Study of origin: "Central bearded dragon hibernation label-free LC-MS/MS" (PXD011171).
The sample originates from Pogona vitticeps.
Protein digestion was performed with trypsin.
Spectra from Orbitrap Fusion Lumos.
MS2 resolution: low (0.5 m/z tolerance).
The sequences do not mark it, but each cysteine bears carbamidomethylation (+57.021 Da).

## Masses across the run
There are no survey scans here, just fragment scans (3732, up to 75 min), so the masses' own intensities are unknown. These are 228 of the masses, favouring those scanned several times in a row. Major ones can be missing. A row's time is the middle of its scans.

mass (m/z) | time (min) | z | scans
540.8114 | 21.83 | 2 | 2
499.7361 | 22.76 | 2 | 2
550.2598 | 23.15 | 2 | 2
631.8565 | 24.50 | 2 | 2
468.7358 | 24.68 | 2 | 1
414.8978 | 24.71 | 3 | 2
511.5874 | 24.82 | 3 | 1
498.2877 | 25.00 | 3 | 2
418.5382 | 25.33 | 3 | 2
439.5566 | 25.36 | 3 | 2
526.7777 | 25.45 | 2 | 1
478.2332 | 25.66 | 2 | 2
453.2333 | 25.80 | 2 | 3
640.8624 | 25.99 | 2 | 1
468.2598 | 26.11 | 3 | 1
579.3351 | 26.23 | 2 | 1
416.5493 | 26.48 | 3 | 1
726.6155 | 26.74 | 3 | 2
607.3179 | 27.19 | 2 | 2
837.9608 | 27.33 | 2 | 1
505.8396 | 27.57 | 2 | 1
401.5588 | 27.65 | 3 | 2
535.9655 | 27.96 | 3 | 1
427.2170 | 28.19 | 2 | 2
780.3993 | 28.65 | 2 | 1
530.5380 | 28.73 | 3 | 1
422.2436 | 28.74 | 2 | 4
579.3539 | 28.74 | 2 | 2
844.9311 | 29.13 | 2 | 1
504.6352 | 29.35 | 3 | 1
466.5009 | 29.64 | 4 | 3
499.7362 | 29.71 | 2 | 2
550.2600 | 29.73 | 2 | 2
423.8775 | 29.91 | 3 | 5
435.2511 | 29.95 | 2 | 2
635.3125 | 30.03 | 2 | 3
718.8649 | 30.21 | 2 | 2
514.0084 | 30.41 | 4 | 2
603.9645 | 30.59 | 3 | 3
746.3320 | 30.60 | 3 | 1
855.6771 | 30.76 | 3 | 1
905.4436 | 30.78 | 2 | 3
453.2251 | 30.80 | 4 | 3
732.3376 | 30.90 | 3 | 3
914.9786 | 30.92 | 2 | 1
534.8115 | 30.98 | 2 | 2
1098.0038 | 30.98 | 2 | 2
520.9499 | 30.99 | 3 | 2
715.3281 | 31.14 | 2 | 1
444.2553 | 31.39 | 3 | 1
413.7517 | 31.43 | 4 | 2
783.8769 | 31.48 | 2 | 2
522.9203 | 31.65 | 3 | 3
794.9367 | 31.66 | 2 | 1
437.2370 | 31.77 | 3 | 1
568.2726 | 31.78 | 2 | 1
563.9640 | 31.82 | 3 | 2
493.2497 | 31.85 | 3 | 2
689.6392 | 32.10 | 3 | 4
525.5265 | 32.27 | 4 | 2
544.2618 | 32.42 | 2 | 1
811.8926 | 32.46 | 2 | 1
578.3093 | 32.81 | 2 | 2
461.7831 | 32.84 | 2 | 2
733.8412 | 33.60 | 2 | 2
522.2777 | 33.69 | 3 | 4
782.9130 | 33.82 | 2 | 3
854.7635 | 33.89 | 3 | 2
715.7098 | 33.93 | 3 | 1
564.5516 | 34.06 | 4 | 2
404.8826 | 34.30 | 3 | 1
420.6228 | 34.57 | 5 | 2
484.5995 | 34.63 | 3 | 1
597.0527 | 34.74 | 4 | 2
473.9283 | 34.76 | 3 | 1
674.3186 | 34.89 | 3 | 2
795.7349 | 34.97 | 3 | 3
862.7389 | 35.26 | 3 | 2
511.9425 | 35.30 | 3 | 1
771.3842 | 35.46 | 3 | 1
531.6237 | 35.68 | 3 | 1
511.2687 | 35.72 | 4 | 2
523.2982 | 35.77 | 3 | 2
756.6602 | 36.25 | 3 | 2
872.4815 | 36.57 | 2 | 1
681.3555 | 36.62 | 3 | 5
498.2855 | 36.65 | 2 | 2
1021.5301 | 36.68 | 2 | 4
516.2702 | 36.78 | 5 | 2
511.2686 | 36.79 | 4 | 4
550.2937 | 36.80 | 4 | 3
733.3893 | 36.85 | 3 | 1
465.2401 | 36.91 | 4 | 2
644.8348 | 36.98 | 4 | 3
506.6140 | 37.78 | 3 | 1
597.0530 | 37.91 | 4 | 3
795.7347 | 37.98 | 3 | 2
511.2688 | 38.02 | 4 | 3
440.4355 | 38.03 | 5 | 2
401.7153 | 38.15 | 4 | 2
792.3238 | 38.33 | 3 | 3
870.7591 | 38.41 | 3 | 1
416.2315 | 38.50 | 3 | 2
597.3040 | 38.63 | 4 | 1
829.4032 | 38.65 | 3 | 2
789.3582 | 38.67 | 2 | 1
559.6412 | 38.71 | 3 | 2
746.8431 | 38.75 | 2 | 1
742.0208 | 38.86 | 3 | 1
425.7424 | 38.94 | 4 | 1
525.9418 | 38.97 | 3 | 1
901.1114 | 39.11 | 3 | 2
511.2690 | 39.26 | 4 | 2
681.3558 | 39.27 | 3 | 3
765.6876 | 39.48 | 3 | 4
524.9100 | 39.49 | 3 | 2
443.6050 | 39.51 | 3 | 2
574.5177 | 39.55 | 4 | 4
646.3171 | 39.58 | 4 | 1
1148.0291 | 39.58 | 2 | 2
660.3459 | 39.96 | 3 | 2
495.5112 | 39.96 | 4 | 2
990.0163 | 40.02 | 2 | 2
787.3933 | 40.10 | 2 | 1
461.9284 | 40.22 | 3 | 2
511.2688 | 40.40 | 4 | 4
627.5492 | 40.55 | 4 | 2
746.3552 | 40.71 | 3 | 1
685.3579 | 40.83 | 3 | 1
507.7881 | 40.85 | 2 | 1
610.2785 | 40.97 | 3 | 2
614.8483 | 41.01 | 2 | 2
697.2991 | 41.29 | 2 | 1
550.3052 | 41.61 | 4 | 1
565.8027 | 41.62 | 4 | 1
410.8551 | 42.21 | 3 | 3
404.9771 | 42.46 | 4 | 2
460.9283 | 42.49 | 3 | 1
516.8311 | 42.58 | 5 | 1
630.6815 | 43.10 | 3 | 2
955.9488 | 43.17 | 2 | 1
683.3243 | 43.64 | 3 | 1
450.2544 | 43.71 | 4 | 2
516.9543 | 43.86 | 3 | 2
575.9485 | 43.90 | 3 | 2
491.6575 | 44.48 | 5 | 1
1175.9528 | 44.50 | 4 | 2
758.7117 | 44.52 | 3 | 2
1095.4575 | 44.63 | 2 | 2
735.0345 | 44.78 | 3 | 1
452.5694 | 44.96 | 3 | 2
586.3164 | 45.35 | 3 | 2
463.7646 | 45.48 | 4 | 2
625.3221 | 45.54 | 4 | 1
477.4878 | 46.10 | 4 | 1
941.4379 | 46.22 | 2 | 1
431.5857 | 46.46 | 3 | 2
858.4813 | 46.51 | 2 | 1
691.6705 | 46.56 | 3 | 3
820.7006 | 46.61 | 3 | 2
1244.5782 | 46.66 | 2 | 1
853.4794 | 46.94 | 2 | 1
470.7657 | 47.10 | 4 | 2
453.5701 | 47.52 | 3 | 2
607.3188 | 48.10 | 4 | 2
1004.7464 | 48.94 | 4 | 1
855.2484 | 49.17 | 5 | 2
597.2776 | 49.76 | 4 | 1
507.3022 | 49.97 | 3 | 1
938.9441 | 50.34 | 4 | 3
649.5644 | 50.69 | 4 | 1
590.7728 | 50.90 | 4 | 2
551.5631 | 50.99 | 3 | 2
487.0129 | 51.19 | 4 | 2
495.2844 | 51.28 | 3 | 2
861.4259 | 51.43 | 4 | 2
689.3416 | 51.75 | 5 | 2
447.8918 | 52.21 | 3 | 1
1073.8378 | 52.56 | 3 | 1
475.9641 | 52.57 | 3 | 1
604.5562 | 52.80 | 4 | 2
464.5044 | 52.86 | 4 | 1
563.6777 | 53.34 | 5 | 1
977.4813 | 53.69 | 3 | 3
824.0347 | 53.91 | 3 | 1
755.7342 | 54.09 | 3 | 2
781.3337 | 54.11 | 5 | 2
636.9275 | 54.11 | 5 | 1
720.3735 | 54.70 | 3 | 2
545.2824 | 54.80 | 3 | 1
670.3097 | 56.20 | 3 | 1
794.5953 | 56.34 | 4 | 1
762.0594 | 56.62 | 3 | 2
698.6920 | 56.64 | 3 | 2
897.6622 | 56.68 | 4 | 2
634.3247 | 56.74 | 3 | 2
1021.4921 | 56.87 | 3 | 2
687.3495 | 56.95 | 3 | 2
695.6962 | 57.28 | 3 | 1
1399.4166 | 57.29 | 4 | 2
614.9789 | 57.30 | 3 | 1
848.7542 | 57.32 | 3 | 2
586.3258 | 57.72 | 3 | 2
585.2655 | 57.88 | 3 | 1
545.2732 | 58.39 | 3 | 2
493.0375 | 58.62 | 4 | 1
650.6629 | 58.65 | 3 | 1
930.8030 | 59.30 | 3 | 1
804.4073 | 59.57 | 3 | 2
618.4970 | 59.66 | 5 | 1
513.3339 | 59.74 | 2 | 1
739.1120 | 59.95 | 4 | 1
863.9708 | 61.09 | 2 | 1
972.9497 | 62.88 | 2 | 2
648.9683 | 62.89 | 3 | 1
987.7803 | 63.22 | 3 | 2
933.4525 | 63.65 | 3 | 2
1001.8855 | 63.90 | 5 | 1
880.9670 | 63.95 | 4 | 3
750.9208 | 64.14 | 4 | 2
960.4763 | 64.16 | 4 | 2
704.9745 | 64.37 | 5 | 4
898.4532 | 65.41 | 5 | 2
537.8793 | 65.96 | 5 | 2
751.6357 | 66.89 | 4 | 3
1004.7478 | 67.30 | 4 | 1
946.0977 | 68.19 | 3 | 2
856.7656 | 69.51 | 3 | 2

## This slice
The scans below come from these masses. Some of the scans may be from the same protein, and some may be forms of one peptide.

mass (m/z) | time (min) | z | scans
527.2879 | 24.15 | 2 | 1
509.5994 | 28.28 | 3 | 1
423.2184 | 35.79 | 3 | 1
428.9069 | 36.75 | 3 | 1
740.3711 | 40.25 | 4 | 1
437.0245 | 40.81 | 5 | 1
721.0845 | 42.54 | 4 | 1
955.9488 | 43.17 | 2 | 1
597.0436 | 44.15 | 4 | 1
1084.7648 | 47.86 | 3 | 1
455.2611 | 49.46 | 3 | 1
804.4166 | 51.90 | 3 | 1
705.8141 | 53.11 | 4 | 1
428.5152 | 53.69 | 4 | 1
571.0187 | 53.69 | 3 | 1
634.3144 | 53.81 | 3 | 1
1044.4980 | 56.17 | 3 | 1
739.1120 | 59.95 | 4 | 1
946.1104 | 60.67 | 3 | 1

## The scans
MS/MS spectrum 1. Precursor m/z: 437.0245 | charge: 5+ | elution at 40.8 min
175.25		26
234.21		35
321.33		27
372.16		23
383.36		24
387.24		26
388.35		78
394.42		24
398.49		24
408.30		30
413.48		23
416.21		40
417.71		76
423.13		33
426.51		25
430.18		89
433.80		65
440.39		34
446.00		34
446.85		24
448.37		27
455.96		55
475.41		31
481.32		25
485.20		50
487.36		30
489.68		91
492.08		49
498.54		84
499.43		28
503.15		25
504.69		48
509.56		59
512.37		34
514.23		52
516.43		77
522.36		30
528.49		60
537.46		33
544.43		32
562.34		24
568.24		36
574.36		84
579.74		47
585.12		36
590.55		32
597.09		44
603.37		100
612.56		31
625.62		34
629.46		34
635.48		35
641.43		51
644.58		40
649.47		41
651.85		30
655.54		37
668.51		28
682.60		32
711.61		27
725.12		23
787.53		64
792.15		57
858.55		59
Identified fragments: {"y1 +R": 175.25, "y3 +NV": 388.35, "y4 +K": 516.43, "y5 +I": 629.46, "y7 +GT": 787.53, "y7++": 394.42, "y8 +A": 858.55, "y9++ +H": 498.54, "y10++ +Y": 579.74, "y10+++": 387.24, "y11++ +E": 644.58, "y14++ +GTH": 792.15, "b9++": 512.37, "p-H2O^5": 433.80}
Potential peptides:
  LNFSHGTHEYHAGTIKNVR (secure, 99%)

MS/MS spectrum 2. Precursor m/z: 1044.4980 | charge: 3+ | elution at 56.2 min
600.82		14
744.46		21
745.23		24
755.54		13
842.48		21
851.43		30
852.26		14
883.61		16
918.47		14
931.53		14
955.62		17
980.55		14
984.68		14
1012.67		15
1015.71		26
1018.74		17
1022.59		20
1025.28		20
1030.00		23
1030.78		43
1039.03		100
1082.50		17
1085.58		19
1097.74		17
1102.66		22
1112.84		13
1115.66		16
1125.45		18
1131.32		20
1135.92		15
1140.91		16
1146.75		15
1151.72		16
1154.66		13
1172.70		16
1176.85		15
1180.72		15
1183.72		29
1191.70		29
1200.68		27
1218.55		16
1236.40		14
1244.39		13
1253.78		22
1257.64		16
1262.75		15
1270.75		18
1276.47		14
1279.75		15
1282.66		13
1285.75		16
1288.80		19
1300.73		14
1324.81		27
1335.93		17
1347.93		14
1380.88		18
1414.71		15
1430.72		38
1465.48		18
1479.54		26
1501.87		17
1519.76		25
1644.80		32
Identified fragments: {"y10": 1200.68, "y15++": 851.43, "y18++ +VND": 1015.71, "y22++": 1253.78, "y24++ +AA": 1324.81, "y24+++": 883.61, "b7": 755.54, "b9 +EA": 955.62, "b10 +F": 1102.66, "b13 +VND": 1430.72, "b15 +VD": 1644.80, "b27++": 1479.54, "b11-H2O or y10-NH3": 1183.72}
Potential peptides:
  VNNRAAEEAFVNDVDEASPGTEWERVAR (probable, 90%)

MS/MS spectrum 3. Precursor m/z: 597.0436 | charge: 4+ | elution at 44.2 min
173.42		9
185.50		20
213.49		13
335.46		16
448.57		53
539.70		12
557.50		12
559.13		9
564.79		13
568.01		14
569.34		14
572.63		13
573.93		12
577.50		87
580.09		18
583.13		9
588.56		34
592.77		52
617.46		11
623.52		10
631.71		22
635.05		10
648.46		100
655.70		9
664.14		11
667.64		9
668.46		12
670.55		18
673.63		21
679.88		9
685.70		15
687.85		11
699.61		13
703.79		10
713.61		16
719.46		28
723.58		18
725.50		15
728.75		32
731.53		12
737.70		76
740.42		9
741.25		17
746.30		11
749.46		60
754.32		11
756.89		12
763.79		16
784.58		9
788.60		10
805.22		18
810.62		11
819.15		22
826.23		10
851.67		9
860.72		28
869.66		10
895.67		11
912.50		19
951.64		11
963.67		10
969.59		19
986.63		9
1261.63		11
Identified fragments: {"y2 +CR": 335.46, "y3 +I": 448.57, "y4 +E": 577.50, "y5 +A": 648.46, "y6 +T": 749.46, "y7 +Y": 912.50, "b5": 557.50, "b6 +L": 670.55, "b8 +GG": 784.58, "b14++": 737.70, "b15++ +Y": 819.15, "b16++ +T": 869.66, "y6-H2O": 731.53, "b10-H2O": 951.64, "b13-H2O++": 664.14, "b14-H2O++": 728.75, "b16-H2O++": 860.72, "b10 or b18++": 969.59, "p-H2O++++": 592.77}
Potential peptides:
  VLTKDLGGNAKCSEYTAEICR (secure, 99%)

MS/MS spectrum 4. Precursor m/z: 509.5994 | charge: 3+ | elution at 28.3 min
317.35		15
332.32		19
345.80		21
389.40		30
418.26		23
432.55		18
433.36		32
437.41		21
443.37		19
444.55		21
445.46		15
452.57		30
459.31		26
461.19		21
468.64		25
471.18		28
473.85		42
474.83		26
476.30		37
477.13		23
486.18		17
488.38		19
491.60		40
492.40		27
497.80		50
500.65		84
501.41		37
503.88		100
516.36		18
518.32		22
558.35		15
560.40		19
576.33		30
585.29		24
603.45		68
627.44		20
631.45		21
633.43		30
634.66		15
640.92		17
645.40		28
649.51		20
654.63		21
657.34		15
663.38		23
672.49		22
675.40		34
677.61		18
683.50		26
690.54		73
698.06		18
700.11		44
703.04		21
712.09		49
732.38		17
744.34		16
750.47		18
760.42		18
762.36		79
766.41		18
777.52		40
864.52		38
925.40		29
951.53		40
Identified fragments: {"y4": 433.36, "y6 +SI": 633.43, "y6++": 317.35, "y7 +G": 690.54, "y7++": 345.80, "y8 +S": 777.52, "y8++": 389.40, "y9 +S": 864.52, "y10 +S": 951.53, "y10++": 476.30, "y13++ +CSV": 649.51, "y14++ +T": 700.11, "b5": 576.33, "b6 +S": 663.38, "b6++": 332.32, "b7 +S": 750.47, "b10++ +SGS": 491.60, "b5-H2O": 558.35, "b7-H2O": 732.38, "p-H2O+++": 503.88}
Potential peptides:
  KTCSVSSSGSIKSAK (secure, 99%)

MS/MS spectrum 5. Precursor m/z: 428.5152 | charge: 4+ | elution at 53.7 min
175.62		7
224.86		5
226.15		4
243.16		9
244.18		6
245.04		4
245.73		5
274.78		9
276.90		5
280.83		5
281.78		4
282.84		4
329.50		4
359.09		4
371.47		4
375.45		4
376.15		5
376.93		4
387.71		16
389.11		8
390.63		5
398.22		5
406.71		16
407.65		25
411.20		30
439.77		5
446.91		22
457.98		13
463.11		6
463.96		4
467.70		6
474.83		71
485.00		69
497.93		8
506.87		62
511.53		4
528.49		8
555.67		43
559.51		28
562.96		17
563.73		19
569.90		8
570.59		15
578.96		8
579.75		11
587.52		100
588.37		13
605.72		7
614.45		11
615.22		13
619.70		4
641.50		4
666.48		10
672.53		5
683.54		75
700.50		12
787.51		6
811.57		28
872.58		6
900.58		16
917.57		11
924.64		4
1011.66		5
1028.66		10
Identified fragments: {"y5": 555.67, "y6 +Q": 683.54, "y7 +K": 811.57, "y7++": 406.71, "y8 +L": 924.64, "y8++": 463.11, "y10++ +IS": 562.96, "y11++ +L": 619.70, "b3 +MRS": 375.45, "b5 +VL": 587.52, "b6 +I": 700.50, "b7 +S": 787.51, "b8 +L": 900.58, "b9 +K": 1028.66, "b10++ +Q": 578.96, "b11++ +A": 614.45, "y6-NH3": 666.48, "b10-H2O++": 569.90, "a5": 559.51, "b5 isotope": 588.37}
Potential peptides:
  MRSVLISLKQAPLVR (secure, 99%)

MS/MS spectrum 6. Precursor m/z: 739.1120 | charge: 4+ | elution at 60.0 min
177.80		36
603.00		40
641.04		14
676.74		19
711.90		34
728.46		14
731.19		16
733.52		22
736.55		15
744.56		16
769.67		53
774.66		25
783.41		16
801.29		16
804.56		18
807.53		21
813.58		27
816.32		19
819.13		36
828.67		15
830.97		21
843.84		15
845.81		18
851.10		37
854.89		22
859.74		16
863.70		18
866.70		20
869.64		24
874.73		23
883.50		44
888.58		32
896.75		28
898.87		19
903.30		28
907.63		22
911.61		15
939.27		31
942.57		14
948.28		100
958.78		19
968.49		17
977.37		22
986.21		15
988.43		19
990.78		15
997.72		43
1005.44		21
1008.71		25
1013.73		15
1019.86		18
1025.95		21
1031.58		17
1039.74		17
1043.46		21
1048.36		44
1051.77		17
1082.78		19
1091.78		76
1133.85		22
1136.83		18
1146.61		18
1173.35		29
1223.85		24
Identified fragments: {"y11++": 641.04, "y13++ +AA": 711.90, "y14++ +D": 769.67, "y15++ +V": 819.13, "y16++ +E": 883.50, "y17++ +E": 948.28, "y18++ +V": 997.72, "y19++ +T": 1048.36, "y20++ +S": 1091.78, "y21++ +Y": 1173.35, "y22++ +T": 1223.85, "y22+++": 816.32, "b17++": 903.30}
Potential peptides:
  GFGFVTYSTVEEVDAAMNARPHKVDGR (secure, 99%)

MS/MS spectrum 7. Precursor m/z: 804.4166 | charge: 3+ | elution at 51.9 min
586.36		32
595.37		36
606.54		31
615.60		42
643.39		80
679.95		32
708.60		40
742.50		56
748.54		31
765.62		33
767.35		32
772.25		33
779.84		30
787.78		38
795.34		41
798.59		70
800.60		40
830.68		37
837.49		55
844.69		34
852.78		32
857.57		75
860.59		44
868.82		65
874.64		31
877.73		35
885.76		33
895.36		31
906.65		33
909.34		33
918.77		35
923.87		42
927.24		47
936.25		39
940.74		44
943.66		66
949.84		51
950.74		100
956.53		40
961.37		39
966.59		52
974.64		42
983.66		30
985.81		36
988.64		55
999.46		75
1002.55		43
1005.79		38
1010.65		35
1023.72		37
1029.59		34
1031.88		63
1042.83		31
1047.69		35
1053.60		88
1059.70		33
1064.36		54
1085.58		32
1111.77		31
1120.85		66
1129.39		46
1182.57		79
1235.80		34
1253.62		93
Identified fragments: {"y5": 595.37, "y6 +L": 708.60, "y7 +E": 837.49, "y8 +E": 966.59, "y9 +S": 1053.60, "y10 +E": 1182.57, "y11 +A": 1253.62, "b12++": 615.60, "b13++ +E": 679.95, "b15-NH3++": 779.84, "p-H2O+++": 798.59}
Potential peptides:
  VAPSRTSMLSKAESEELVSYAR (secure, 99%)

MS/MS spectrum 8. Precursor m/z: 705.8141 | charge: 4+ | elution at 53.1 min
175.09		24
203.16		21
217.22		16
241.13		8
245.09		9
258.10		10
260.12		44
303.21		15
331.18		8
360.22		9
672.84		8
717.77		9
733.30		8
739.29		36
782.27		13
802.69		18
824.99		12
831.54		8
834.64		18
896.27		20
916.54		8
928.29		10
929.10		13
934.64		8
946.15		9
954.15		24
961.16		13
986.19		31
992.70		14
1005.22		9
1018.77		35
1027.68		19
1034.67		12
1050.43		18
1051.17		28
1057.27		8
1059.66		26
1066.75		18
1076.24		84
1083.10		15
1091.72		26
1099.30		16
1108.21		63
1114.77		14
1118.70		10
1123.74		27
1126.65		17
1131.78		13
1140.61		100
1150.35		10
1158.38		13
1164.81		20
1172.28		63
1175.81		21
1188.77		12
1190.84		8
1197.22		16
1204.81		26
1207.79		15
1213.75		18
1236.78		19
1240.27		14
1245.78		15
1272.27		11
Identified fragments: -
Potential peptides: no peptide assigned

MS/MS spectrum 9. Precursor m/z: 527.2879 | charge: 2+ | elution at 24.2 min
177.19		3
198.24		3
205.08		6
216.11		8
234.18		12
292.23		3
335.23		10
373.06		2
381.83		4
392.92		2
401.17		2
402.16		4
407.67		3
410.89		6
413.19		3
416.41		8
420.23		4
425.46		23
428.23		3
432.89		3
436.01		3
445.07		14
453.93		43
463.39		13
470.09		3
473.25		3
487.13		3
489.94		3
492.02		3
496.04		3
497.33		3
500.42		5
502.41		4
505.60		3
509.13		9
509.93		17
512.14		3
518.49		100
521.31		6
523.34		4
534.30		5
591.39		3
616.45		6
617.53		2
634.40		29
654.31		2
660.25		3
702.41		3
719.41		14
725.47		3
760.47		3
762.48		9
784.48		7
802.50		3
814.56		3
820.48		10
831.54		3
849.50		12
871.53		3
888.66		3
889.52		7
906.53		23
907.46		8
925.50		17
Identified fragments: {"y2 +SK": 234.18, "y3 +T": 335.23, "y4 +K": 463.39, "y6 +NG": 634.40, "y7 +K": 762.48, "y8 +S": 849.50, "y8++": 425.46, "y9 +G": 906.53, "y9++": 453.93, "b2 +FG": 205.08, "b3 +S": 292.23, "b4 +K": 420.23, "b5 +N": 534.30, "b6 +G": 591.39, "b7 +K": 719.41, "b8 +T": 820.48, "y5-H2O": 502.41, "y6-H2O": 616.45, "y8-H2O": 831.54, "y8-H2O++": 416.41, "b4-H2O": 402.16, "b7-NH3": 702.41, "b8-H2O": 802.50, "a2": 177.19, "p-H2O++": 518.49, "y6-H2O isotope": 617.53}
Potential peptides:
  FGSKNGKTSK (secure, 99%)

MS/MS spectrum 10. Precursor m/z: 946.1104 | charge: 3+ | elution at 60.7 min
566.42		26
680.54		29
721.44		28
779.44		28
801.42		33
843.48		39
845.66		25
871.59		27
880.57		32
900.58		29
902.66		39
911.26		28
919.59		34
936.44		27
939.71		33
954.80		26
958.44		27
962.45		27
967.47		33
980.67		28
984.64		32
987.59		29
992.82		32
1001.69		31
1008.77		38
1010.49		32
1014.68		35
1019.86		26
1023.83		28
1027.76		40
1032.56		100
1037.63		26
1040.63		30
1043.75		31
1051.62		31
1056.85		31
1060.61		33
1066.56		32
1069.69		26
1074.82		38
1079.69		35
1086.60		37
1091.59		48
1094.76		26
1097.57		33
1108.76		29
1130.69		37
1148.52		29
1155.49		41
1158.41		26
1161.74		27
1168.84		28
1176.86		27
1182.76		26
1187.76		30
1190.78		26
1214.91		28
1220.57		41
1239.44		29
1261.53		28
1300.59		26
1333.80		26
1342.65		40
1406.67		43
Identified fragments: -
Potential peptides: no peptide assigned

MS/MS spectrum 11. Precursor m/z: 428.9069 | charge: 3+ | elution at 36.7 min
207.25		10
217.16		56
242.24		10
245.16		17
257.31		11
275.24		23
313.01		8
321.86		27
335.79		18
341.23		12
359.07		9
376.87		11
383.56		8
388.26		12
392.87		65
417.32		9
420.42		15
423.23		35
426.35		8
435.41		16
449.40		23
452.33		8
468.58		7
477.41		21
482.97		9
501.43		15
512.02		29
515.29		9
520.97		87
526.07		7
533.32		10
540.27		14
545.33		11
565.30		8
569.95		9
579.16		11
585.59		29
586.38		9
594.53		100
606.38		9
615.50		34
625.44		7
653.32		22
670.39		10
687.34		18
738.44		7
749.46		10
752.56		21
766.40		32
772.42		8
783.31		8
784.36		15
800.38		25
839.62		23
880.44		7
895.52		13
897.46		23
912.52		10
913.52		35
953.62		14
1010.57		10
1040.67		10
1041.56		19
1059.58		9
Identified fragments: {"y2 +KK": 275.24, "y3 +L": 388.26, "y4 +L": 501.43, "y5 +N": 615.50, "y6 +H": 752.56, "y6++": 376.87, "y7 +S": 839.62, "y7++": 420.42, "y8 +N": 953.62, "y8++": 477.41, "y9 +S": 1040.67, "y9++": 520.97, "y10++ +F": 594.53, "b2 +PF": 245.16, "b5 +SNS": 533.32, "b6 +H": 670.39, "b6++": 335.79, "b7 +N": 784.36, "b7++": 392.87, "b8 +L": 897.46, "b8++": 449.40, "b9 +L": 1010.57, "b10++ +K": 569.95, "b5-H2O": 515.29, "b7-H2O": 766.40, "b7-H2O++": 383.56, "b8-NH3": 880.44, "a2": 217.16, "p-H2O+++": 423.23}
Potential peptides:
  PFSNSHNLLKK (secure, 99%)

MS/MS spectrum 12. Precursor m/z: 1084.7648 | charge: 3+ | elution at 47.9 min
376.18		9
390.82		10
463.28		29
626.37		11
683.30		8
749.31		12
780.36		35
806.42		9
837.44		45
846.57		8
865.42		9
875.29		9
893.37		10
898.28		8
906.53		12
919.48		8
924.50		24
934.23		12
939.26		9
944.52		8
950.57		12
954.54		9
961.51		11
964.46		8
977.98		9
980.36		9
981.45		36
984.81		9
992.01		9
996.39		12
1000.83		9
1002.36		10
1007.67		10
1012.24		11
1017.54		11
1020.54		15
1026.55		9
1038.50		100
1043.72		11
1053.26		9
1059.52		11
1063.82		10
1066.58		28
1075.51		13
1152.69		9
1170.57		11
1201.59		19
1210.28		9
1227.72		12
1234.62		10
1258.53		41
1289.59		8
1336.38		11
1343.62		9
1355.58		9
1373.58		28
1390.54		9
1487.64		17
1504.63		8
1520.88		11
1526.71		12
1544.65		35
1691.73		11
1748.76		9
Identified fragments: {"y4": 376.18, "y5 +S": 463.28, "y6 +Y": 626.37, "y7 +G": 683.30, "y8 +P": 780.36, "y8++": 390.82, "y9 +G": 837.44, "y10 +S": 924.50, "y11 +G": 981.45, "y12 +G": 1038.50, "y13 +Y": 1201.59, "y14 +G": 1258.53, "y15 +D": 1373.58, "y16 +N": 1487.64, "y17 +G": 1544.65, "y18 +F": 1691.73, "y18++": 846.57, "y19 +G": 1748.76, "b15": 1170.57, "b17 +GY": 1390.54, "b18 +N": 1504.63, "b24++": 1026.55, "y10-H2O": 906.53, "y11-NH3": 964.46, "y12-H2O": 1020.54, "y15-H2O": 1355.58, "y27-H2O++": 1234.62, "b10-H2O": 749.31, "b11-H2O": 806.42, "b12-H2O": 893.37, "b13-H2O": 980.36, "b24-H2O++": 1017.54}
Potential peptides:
  SGGGGGSSGYGSSGDGYNGFGNDGYGGSGPGYSGGSR (secure, 99%)

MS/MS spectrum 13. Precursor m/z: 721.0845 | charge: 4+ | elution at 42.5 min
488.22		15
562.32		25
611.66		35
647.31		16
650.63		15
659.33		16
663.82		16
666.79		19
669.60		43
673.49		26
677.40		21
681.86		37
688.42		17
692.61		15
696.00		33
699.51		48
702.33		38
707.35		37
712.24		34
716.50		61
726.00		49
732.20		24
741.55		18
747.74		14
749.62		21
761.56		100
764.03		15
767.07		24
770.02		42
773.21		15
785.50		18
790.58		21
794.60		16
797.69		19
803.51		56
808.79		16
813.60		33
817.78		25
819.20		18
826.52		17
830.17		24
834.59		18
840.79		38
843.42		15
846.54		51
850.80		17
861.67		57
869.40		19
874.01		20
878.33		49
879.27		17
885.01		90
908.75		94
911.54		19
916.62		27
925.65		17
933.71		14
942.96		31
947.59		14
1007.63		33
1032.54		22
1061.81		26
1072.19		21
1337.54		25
Identified fragments: {"y4": 562.32, "y5 +H": 699.51, "y6 +F": 846.54, "y7 +T": 947.59, "y10 +DDC": 1337.54, "y11++ +I": 726.00, "y12++ +A": 761.56, "y13++ +I": 817.78, "y14++ +S": 861.67, "y15++ +Q": 925.65, "y18++ +SGK": 1061.81, "y20+++ +GK": 770.02, "y21+++ +T": 803.51, "y23+++ +DE": 885.01, "y24+++ +A": 908.75, "b11": 1032.54, "b15++": 716.50, "b16++ +I": 773.21}
Potential peptides:
  GTADETGKSGKQSIAIDDCTFHQCVR (secure, 99%)

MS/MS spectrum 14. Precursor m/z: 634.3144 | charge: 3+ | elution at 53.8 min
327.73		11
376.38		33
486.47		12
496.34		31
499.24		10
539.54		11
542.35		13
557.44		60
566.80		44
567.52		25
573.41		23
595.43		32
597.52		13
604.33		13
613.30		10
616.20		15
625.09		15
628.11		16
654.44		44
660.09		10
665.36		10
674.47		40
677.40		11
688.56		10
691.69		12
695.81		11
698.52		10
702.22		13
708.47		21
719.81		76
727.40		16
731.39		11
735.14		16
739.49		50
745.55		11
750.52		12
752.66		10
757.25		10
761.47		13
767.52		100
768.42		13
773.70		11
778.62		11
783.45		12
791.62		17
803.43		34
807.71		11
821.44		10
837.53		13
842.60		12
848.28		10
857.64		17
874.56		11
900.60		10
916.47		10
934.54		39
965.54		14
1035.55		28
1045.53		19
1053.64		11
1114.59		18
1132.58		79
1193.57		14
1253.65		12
Against scan 7, the neutral mass is about 510.31 Da lighter. The peaks in common include that scan's y5, y6, y7, y9 and y11.
Identified fragments: {"y4": 496.34, "y5 +V": 595.43, "y6 +L": 708.47, "y7 +E": 837.53, "y9 +SE": 1053.64, "y11 +AE": 1253.65, "y12++ +K": 691.69, "y13++ +S": 735.14, "y14++ +L": 791.62, "y16++ +SM": 900.60, "b11": 1193.57, "b11++": 597.52}
Potential peptides:
  TSMLSKAESEELVSYAR (secure, 99%)

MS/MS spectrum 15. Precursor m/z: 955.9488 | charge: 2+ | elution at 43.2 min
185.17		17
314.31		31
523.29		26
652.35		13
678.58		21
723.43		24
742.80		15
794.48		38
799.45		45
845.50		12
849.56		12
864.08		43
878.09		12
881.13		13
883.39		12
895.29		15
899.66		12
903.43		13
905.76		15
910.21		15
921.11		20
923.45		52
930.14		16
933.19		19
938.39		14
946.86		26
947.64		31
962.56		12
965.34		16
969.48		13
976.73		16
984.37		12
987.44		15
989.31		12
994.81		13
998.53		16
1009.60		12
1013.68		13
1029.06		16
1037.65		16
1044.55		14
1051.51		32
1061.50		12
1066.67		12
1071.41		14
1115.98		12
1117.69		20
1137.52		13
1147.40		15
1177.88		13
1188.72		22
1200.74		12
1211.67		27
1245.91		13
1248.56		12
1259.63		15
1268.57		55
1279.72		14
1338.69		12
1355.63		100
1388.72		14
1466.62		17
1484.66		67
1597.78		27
Identified fragments: {"y4": 523.29, "y5 +E": 652.35, "y6 +A": 723.43, "y7 +A": 794.48, "y8 +E": 923.45, "y9 +K": 1051.51, "y10 +C": 1211.67, "y11 +G": 1268.57, "y12 +S": 1355.63, "y12++": 678.58, "y13 +E": 1484.66, "y13++": 742.80, "y14 +L": 1597.78, "y14++": 799.45, "y15++ +E": 864.08, "b2 +AL": 185.17, "b3 +E": 314.31, "b10": 1117.69, "b11 +A": 1188.72, "b12 +A": 1259.63, "b13 +E": 1388.72, "p-H2O++": 946.86}
Potential peptides:
  ALELESGCKEAAEGYQR (secure, 99%)

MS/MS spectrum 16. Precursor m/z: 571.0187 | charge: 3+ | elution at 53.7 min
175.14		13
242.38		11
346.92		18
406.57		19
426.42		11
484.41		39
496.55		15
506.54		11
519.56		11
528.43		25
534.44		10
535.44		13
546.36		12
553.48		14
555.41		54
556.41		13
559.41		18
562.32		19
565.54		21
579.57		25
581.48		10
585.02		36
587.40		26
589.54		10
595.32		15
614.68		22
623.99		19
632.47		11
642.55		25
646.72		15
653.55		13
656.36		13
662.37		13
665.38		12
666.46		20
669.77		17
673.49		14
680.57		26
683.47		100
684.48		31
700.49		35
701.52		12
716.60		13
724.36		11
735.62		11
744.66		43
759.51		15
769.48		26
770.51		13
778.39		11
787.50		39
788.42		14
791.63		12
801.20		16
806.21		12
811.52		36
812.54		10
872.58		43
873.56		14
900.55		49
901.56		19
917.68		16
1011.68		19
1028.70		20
Same neutral mass as scan 5, at another charge and at about the same time. Recurring here: scan 5's b7, b8, b9, b11++, y5, y6, y7 and y7++.
Identified fragments: {"y1 +R": 175.14, "y4 +PLV": 484.41, "y5 +A": 555.41, "y6 +Q": 683.47, "y7 +K": 811.52, "y7++": 406.57, "y9 +SL": 1011.68, "b5": 587.40, "b6 +I": 700.49, "b7 +S": 787.50, "b8 +L": 900.55, "b9 +K": 1028.70, "b11++ +QA": 614.68, "y6-NH3": 666.46, "a5": 559.41, "y5 isotope": 556.41, "y6 isotope": 684.48, "b6 isotope": 701.52, "b7 isotope": 788.42, "y7 isotope": 812.54, "b8 isotope": 901.56}
Potential peptides:
  MRSVLISLKQAPLVR (secure, 99%)

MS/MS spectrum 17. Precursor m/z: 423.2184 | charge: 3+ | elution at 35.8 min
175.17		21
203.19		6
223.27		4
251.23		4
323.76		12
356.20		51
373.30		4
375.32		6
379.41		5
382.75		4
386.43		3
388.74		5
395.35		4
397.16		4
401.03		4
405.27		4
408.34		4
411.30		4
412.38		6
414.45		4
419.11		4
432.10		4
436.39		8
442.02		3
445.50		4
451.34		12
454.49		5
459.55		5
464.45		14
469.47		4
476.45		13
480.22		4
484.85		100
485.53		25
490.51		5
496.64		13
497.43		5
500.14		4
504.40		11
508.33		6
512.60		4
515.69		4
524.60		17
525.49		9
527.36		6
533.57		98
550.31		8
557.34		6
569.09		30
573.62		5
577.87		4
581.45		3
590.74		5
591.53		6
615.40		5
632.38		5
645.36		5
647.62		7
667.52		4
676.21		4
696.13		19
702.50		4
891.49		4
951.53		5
Identified fragments: {"y1 +R": 175.17, "y5": 557.34, "y8++ +ASR": 436.39, "y9++ +P": 484.85, "y9+++": 323.76, "y10++ +P": 533.57, "y11++ +A": 569.09, "b2 +MA": 203.19, "b4 +PP": 397.16, "y10-H2O++": 524.60, "b7++ or y10+++": 356.20}
Potential peptides:
  MAPPASRGPPMR (secure, 99%)

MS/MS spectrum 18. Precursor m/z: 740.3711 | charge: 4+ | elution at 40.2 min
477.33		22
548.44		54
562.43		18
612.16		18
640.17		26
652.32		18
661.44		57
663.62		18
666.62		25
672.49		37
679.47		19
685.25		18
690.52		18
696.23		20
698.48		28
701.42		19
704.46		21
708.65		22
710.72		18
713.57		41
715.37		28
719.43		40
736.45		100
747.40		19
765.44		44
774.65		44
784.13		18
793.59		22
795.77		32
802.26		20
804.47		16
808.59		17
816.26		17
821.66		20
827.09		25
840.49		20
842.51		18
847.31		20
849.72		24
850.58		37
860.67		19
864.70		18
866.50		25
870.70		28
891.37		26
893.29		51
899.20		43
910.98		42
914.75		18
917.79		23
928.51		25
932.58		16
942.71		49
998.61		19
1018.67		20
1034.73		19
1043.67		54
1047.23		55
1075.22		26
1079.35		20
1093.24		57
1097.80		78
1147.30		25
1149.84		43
Identified fragments: -
Potential peptides: unknown

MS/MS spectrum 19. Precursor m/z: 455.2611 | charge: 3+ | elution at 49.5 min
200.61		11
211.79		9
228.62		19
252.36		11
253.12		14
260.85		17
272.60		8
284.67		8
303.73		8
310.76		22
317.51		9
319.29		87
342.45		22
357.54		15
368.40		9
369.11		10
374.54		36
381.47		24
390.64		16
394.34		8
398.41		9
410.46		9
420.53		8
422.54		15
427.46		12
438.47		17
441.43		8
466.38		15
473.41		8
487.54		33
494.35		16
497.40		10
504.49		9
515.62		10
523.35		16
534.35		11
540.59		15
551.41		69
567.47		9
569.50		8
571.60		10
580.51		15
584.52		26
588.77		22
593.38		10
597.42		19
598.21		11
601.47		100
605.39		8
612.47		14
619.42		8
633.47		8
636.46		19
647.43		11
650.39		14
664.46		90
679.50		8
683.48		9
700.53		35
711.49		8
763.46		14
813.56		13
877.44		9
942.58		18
Identified fragments: {"y3 +NLK": 374.54, "y4 +I": 487.54, "y5 +N": 601.47, "y6 +V": 700.53, "y7 +I": 813.56, "y8 +E": 942.58, "y9++ +H": 540.59, "y10++ +N": 597.42, "b4++": 211.79, "b5 +E": 551.41, "b6 +I": 664.46, "b7 +V": 763.46, "b8 +N": 877.44, "b5-NH3": 534.35}
Potential peptides:
  GINHEIVNINLK (secure, 99%)

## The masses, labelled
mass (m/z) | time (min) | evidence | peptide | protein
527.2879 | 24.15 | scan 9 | FGSKNGKTSK | PPIA
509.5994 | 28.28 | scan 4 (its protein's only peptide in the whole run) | KTCSVSSSGSIKSAK | ELFN2 (rests on one peptide)
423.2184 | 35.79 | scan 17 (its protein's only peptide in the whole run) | MAPPASRGPPMR | CHCHD2 (rests on one peptide)
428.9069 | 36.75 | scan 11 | PFSNSHNLLKK | CKB
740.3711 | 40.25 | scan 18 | no label | -
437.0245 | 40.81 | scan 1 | LNFSHGTHEYHAGTIKNVR | PKM
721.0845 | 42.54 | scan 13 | GTADETGKSGKQSIAIDDCTFHQCVR | AP2M1
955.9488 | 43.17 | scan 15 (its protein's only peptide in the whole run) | ALELESGCKEAAEGYQR | STIP1 (rests on one peptide)
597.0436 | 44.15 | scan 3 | VLTKDLGGNAKCSEYTAEICR | IDH3A
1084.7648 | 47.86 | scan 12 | SGGGGGSSGYGSSGDGYNGFGNDGYGGSGPGYSGGSR | HNRNPA1
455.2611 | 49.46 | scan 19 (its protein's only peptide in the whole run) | GINHEIVNINLK | GSTO1 (rests on one peptide)
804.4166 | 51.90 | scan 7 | VAPSRTSMLSKAESEELVSYAR | INPP5J
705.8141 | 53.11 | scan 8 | no label | -
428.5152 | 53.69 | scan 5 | MRSVLISLKQAPLVR | CLTA
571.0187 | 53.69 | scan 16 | MRSVLISLKQAPLVR | CLTA
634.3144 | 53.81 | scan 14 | TSMLSKAESEELVSYAR | INPP5J
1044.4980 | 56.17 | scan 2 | VNNRAAEEAFVNDVDEASPGTEWERVAR | CLTA
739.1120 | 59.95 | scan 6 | GFGFVTYSTVEEVDAAMNARPHKVDGR | HNRNPA1
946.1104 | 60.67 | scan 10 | no label | -

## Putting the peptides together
- Scans 2, 5 and 16: 2 peptides of Clathrin light chain (CLTA, A0A6J0TEV2). These scans cover residues 159-186 and 204-218 of its 218 residues.
- Scans 6 and 12: 2 peptides of Heterogeneous nuclear ribonucleoprotein A1 isoform X1 (HNRNPA1, A0A6J0SUQ6). These scans cover residues 69-95 and 245-281 of its 365 residues.
- Scans 7 and 14: 2 peptides of Phosphatidylinositol 4,5-bisphosphate 5-phosphatase A (INPP5J, A0ABM5F1W0). These scans cover residues 261-282 of its 933 residues.